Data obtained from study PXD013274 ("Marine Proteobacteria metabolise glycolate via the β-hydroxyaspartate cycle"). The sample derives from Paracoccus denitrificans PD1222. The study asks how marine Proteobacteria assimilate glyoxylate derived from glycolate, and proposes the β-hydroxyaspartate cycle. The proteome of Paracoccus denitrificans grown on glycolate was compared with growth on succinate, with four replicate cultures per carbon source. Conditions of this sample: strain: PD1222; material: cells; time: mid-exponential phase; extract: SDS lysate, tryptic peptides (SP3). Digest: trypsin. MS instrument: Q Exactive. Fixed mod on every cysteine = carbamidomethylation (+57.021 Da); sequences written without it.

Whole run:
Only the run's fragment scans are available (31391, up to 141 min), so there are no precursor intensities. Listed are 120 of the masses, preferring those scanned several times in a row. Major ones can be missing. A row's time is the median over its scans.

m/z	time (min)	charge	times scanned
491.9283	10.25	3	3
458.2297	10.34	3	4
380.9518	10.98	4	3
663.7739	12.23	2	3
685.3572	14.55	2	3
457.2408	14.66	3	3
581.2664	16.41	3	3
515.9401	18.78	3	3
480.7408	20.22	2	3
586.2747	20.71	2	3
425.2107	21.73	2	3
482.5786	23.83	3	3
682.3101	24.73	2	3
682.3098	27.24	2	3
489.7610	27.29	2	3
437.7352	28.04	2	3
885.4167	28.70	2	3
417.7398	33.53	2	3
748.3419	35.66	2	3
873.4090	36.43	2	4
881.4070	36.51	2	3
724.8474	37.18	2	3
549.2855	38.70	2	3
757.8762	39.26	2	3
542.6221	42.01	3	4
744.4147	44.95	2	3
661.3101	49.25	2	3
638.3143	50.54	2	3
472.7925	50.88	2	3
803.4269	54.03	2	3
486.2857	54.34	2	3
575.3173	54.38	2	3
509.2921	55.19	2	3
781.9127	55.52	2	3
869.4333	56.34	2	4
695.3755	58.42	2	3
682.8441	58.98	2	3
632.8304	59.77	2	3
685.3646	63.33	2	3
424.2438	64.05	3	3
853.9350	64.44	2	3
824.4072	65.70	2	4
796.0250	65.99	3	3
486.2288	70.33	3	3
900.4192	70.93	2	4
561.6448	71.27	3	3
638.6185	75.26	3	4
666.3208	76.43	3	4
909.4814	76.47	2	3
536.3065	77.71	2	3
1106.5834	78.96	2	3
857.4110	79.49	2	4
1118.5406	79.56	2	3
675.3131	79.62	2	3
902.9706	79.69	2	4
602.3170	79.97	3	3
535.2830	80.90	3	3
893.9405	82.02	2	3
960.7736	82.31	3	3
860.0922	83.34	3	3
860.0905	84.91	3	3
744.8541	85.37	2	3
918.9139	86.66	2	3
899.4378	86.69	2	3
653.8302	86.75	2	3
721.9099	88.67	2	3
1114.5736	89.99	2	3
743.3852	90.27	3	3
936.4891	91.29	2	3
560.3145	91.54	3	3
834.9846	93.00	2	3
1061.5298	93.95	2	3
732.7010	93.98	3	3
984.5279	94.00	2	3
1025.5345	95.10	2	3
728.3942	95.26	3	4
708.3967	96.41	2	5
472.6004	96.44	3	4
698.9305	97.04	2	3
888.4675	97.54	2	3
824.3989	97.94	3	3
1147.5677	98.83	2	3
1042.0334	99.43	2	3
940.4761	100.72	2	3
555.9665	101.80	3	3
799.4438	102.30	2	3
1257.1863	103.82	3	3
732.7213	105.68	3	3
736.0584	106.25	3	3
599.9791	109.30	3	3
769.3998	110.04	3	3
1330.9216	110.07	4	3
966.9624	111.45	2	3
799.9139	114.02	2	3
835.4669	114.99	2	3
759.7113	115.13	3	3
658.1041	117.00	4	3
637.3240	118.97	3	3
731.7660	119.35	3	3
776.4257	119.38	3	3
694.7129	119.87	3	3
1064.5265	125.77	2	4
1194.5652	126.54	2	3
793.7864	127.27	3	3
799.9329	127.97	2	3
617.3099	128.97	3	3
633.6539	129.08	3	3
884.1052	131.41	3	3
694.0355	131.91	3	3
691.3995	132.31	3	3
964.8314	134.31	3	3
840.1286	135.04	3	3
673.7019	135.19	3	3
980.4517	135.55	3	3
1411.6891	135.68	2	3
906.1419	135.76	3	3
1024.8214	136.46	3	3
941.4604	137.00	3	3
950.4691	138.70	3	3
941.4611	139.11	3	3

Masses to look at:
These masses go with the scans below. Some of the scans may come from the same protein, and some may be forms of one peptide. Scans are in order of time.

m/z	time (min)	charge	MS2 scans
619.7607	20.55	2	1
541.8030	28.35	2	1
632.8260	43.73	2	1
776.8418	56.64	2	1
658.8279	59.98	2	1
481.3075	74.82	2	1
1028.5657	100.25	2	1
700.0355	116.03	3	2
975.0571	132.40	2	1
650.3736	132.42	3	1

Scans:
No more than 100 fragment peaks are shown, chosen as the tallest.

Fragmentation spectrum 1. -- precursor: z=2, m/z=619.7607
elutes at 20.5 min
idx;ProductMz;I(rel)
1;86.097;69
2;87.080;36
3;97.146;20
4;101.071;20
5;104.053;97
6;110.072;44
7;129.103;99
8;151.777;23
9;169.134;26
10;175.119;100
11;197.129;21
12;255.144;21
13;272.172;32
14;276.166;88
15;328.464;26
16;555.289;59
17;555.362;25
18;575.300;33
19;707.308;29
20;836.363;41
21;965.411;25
Interpretation: AAMEENMADTR, very high
Fragment annotation: 175.119 is y1, 276.166 is y2, 707.308 is y6, 836.363 is y7, 965.411 is y8, 104.053 is immonium M

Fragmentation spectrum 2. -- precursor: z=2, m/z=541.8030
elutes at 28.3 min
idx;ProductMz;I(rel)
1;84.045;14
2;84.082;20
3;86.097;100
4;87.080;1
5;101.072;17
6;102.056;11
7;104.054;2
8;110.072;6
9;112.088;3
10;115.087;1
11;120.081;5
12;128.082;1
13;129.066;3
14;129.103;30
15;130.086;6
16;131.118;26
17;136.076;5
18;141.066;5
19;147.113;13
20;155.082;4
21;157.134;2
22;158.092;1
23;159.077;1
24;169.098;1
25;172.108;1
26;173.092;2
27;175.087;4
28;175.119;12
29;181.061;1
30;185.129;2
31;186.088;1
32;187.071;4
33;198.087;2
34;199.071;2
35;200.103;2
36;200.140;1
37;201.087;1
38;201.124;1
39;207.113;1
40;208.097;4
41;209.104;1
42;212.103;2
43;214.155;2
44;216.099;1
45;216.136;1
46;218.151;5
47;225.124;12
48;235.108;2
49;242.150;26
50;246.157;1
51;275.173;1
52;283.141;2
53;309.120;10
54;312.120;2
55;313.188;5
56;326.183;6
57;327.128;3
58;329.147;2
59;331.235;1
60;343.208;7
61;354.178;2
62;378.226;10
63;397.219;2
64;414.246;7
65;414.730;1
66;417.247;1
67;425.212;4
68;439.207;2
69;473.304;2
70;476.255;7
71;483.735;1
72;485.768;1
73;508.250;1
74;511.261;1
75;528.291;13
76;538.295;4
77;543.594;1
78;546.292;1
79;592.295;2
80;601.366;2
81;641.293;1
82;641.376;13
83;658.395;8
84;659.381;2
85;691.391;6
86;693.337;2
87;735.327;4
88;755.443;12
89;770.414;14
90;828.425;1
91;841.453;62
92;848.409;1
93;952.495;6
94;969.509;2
Interpretation: IQAELNAPAR, very high
Fragment annotation: 175.119 is y1, 246.157 is y2, 343.208 is y3, 414.246 is y4, 528.291 is y5, 641.376 is y6, 770.414 is y7, 841.453 is y8, 969.509 is y9, 242.150 is b2, 313.188 is b3, 158.092 is y1-NH3, 326.183 is y3-NH3, 397.219 is y4-NH3, 511.261 is y5-NH3, 952.495 is y9-NH3, 476.255 is y9-H2O^2, 225.124 is b2-NH3, 538.295 is b5-NH3, 214.155 is a2, 169.098 is int. AP, 172.108 is int. QA-CO, 173.092 is int. AE-CO, 186.088 is int. NA, 200.103 is int. QA, 201.087 is int. AE, 283.141 is int. NAP, 329.147 is int. QAE, 354.178 is int. NAPA, 84.045 is immonium E-H2O, 86.097 is immonium L/I, 101.072 is immonium Q, 102.056 is immonium E, 112.088 is immonium R-NH3

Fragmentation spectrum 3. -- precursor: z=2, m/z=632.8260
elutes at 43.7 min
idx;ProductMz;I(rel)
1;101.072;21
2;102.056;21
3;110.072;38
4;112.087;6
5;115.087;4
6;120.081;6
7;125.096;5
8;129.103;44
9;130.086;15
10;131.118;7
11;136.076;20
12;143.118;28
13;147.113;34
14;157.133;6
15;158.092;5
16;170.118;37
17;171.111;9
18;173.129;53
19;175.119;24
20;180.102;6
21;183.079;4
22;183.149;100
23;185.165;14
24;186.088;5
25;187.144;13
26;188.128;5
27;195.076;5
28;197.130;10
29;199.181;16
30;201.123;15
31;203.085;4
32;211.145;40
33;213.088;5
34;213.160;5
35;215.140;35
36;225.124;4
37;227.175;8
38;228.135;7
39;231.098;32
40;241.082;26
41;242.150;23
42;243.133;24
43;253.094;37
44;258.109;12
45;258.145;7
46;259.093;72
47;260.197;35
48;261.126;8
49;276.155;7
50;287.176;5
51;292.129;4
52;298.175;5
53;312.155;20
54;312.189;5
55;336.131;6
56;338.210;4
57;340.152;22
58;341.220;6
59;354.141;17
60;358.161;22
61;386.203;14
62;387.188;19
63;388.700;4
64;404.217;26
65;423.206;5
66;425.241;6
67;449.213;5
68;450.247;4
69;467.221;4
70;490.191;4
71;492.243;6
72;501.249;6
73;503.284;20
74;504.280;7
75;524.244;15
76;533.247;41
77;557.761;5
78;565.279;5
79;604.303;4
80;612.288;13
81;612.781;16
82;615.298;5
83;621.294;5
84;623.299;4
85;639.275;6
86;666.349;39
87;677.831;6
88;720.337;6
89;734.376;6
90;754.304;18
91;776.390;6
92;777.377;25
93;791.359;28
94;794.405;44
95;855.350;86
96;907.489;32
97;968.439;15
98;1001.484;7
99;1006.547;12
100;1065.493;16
Interpretation: EEVIQYVQEK, very high
Fragment annotation: 147.113 is y1, 276.155 is y2, 404.217 is y3, 503.284 is y4, 666.349 is y5, 794.405 is y6, 907.489 is y7, 1006.547 is y8, 259.093 is b2, 358.161 is b3, 129.103 is y1-H2O, 130.086 is y1-NH3, 258.145 is y2-H2O, 386.203 is y3-H2O, 387.188 is y3-NH3, 776.390 is y6-H2O, 777.377 is y6-NH3, 388.700 is y6-H2O^2, 241.082 is b2-H2O, 340.152 is b3-H2O, 102.056 is a1, 231.098 is a2, 341.220 is int. VIQ, 504.280 is int. VIQY, 101.072 is immonium Q, 136.076 is immonium Y
Apparently also in the isolation window: SLPITDTDM(ox)TR, 2+, precursor 633.30. Ions: 175.119 is y1, 201.123 is b2, 298.175 is b3, 423.206 is y3, 639.275 is y5, 754.304 is y6, 855.350 is y7, 968.439 is y8, 1065.493 is y9

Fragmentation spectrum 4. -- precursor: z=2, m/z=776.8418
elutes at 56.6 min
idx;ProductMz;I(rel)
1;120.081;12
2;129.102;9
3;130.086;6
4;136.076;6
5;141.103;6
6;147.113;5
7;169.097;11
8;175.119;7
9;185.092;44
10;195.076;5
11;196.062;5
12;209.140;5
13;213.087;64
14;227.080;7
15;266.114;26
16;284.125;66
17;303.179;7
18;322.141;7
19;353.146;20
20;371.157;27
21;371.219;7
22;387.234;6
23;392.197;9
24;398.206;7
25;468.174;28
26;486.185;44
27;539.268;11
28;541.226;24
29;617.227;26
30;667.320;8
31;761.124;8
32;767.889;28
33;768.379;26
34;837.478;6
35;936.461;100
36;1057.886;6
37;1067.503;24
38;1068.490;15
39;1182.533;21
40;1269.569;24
Interpretation: DPASDMPATQFNMK, very high
Fragment annotation: 147.113 is y1, 392.197 is y3, 539.268 is y4, 667.320 is y5, 768.379 is y6, 936.461 is y8, 1067.503 is y9, 1182.533 is y10, 1269.569 is y11, 213.087 is b2, 284.125 is b3, 371.157 is b4, 486.185 is b5, 617.227 is b6, 129.102 is y1-H2O, 130.086 is y1-NH3, 195.076 is b2-H2O, 266.114 is b3-H2O, 353.146 is b4-H2O, 468.174 is b5-H2O, 185.092 is a2, 141.103 is int. PA-CO, 169.097 is int. PA, 398.206 is int. PATQ, 120.081 is immonium F

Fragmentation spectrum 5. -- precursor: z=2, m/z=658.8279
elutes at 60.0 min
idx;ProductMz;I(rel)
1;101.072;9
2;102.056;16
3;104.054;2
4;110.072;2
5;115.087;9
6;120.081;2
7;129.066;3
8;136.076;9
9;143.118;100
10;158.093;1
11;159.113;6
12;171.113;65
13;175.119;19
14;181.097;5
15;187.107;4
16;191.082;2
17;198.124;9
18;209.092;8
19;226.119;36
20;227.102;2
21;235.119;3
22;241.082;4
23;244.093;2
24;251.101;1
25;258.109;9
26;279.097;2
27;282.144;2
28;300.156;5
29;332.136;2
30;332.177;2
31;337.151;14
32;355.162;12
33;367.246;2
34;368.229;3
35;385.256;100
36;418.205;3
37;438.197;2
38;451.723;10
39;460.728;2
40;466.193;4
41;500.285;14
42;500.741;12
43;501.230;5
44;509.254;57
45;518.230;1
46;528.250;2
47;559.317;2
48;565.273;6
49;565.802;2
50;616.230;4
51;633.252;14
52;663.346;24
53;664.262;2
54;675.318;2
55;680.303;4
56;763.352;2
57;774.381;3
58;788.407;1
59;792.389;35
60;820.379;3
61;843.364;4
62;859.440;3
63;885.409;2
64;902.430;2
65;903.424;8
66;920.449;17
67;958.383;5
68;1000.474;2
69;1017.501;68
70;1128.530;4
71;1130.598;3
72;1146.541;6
Interpretation: GIEPQEYDPLR, very high
Fragment annotation: 175.119 is y1, 385.256 is y3, 500.285 is y4, 663.346 is y5, 332.177 is y5^2, 792.389 is y6, 920.449 is y7, 460.728 is y7^2, 1017.501 is y8, 509.254 is y8^2, 1146.541 is y9, 171.113 is b2, 300.156 is b3, 158.093 is y1-NH3, 367.246 is y3-H2O, 368.229 is y3-NH3, 774.381 is y6-H2O, 902.430 is y7-H2O, 903.424 is y7-NH3, 451.723 is y7-H2O^2, 1000.474 is y8-NH3, 500.741 is y8-NH3^2, 1128.530 is y9-H2O, 282.144 is b3-H2O, 143.118 is a2, 198.124 is int. PQ-CO, 209.092 is int. EP-H2O, 226.119 is int. PQ, 227.102 is int. EP, 251.101 is int. YD-CO, 258.109 is int. QE, 279.097 is int. YD, 337.151 is int. EPQ-H2O, 355.162 is int. EPQ, 633.252 is int. PQEYD, 101.072 is immonium Q, 102.056 is immonium E, 136.076 is immonium Y

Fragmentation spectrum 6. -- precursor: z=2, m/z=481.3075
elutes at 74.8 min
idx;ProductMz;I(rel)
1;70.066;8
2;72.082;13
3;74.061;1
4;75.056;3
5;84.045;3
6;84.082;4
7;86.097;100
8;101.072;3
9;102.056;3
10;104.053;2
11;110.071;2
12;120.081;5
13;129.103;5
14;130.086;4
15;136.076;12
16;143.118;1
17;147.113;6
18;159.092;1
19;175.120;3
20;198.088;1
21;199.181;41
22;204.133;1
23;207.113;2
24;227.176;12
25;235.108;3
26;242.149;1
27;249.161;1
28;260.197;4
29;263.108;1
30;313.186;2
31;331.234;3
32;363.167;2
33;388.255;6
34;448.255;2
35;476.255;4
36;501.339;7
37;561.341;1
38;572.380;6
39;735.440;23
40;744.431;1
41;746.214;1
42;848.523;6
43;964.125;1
Interpretation: ILYALGALK, very high
Fragment annotation: 147.113 is y1, 260.197 is y2, 331.234 is y3, 388.255 is y4, 501.339 is y5, 572.380 is y6, 735.440 is y7, 848.523 is y8, 227.176 is b2, 129.103 is y1-H2O, 130.086 is y1-NH3, 199.181 is a2, 207.113 is int. YA-CO, 235.108 is int. YA, 242.149 is int. ALG, 313.186 is int. ALGA, 84.082 is immonium K-NH3, 86.097 is immonium L/I, 136.076 is immonium Y

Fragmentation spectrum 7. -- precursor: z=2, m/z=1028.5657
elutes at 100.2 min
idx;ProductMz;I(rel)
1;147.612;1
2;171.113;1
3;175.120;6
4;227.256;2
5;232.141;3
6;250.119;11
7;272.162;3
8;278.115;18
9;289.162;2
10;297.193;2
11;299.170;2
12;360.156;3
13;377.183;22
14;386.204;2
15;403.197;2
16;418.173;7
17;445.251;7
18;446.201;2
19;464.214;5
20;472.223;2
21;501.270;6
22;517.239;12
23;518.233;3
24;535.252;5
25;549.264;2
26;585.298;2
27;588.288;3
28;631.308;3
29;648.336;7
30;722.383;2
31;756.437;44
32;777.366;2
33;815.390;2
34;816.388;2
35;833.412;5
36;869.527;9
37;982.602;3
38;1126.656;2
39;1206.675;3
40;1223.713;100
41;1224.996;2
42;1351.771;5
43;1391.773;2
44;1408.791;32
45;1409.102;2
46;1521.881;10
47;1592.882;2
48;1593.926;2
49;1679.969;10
Interpretation: NYVSALGQPGSIIPTLGVNR, very high
Fragment annotation: 175.120 is y1, 289.162 is y2, 445.251 is y4, 756.437 is y7, 869.527 is y8, 982.602 is y9, 1126.656 is y11, 1223.713 is y12, 1351.771 is y13, 1408.791 is y14, 1521.881 is y15, 1679.969 is y17, 278.115 is b2, 377.183 is b3, 464.214 is b4, 535.252 is b5, 648.336 is b6, 833.412 is b8, 1206.675 is y12-NH3, 1391.773 is y14-NH3, 360.156 is b3-NH3, 446.201 is b4-H2O, 517.239 is b5-H2O, 518.233 is b5-NH3, 631.308 is b6-NH3, 816.388 is b8-NH3, 250.119 is a2, 171.113 is int. LG, 272.162 is int. SAL, 299.170 is int. LGQ

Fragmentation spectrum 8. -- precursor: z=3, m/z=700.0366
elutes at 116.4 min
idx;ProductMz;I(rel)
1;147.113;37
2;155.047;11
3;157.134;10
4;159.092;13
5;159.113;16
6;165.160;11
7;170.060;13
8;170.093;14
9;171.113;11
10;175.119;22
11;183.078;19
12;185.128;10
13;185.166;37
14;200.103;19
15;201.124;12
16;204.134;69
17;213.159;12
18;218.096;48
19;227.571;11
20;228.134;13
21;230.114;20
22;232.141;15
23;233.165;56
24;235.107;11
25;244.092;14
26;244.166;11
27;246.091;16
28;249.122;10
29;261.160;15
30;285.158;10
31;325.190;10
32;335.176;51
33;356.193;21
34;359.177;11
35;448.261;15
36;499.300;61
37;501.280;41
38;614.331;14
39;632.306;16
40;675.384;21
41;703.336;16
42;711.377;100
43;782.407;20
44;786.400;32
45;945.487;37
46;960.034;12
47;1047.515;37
Interpretation: AGVAMVGIAQALAYAPDLPNR, high
Fragment annotation: 175.119 is y1, 499.300 is y4, 614.331 is y5, 711.377 is y6, 356.193 is y6^2, 782.407 is y7, 945.487 is y8, 228.134 is b3, 325.190 is int. LPN, 359.177 is int. GVAM
Apparently also in the isolation window: LFTQLTFTVDQENLLMGK, 3+, precursor 700.03. Ions: 147.113 is y1, 204.134 is y2, 261.160 is b2, 335.176 is y3, 448.261 is y4, 675.384 is y6, 1047.515 is y9

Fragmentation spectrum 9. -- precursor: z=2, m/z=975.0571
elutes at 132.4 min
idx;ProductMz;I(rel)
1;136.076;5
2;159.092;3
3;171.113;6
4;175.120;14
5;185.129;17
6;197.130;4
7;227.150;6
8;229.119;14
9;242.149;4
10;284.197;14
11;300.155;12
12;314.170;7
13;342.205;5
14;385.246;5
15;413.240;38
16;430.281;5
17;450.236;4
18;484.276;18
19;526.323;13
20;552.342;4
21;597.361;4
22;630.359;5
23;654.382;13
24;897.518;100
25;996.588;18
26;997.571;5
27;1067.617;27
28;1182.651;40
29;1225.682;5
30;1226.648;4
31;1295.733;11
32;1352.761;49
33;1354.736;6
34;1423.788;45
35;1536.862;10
Interpretation: LAVEIAGLDAVPGIAEALAR, very high
Fragment annotation: 175.120 is y1, 430.281 is y4, 630.359 is y6, 897.518 is y9, 996.588 is y10, 1067.617 is y11, 1182.651 is y12, 1295.733 is y13, 1352.761 is y14, 1423.788 is y15, 1536.862 is y16, 185.129 is b2, 284.197 is b3, 413.240 is b4, 526.323 is b5, 597.361 is b6, 654.382 is b7, 385.246 is a4, 171.113 is int. AV, 197.130 is int. VP, 229.119 is int. VE, 242.149 is int. IAG, 300.155 is int. AVE, 314.170 is int. EIA, 342.205 is int. VEI

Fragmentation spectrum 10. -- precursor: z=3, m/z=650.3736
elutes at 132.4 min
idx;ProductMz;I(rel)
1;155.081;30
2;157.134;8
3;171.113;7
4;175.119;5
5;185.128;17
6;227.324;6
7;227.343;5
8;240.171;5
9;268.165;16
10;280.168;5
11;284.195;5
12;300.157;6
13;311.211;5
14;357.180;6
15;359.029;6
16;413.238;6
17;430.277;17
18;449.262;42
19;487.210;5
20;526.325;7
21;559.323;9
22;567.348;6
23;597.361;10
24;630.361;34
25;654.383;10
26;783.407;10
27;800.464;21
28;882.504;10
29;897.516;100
Same neutral mass as scan 9, in a different charge state and at about the same time. Recurring here: that scan's b4, b5, b6, b7, y1, y4, y6 and y9.
Interpretation: LAVEIAGLDAVPGIAEALAR, very high
Fragment annotation: 175.119 is y1, 430.277 is y4, 559.323 is y5, 280.168 is y5^2, 630.361 is y6, 800.464 is y8, 897.516 is y9, 449.262 is y9^2, 185.128 is b2, 284.195 is b3, 413.238 is b4, 526.325 is b5, 597.361 is b6, 654.383 is b7, 882.504 is b9, 157.134 is a2, 155.081 is int. PG, 171.113 is int. AV, 268.165 is int. AVP, 300.157 is int. AVE, 357.180 is int. AGLD

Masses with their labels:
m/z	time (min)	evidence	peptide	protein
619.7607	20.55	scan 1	AAMEENMADTR	NADH:flavin oxidoreductase/NADH oxidase (A1B7Q3)
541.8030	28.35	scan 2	IQAELNAPAR	DNA polymerase III subunit alpha (A1B2W5)
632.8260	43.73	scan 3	EEVIQYVQEK	DNA polymerase III subunit alpha (A1B2W5)
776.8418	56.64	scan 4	DPASDMPATQFNMK	DNA polymerase III subunit alpha (A1B2W5)
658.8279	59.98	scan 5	GIEPQEYDPLR	Peptidase inhibitor I78 family protein (A1B5B6)
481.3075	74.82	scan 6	ILYALGALK	DNA polymerase III subunit alpha (A1B2W5)
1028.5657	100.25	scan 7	NYVSALGQPGSIIPTLGVNR	Peptidase inhibitor I78 family protein (A1B5B6)
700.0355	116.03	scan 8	AGVAMVGIAQALAYAPDLPNR	NADH:flavin oxidoreductase/NADH oxidase (A1B7Q3)
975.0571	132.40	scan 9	LAVEIAGLDAVPGIAEALAR	DNA polymerase III subunit alpha (A1B2W5)
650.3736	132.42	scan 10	LAVEIAGLDAVPGIAEALAR	DNA polymerase III subunit alpha (A1B2W5)

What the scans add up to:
- Scans 1 and 8: 2 peptides of NADH:flavin oxidoreductase/NADH oxidase (Pden_3476, A1B7Q3). These scans cover residues 28-38 and 329-349 of its 425 residues.
- Scans 2, 3, 4, 6, 9 and 10: 5 peptides of DNA polymerase III subunit alpha (Pden_1762, A1B2W5). These scans cover residues 407-416, 527-540, 832-840 and 1081-1110 of its 1156 residues.
- Scans 5 and 7: 2 peptides of Peptidase inhibitor I78 family protein (Pden_2623, A1B5B6). These scans cover residues 75-94 and 103-113 of its 130 residues.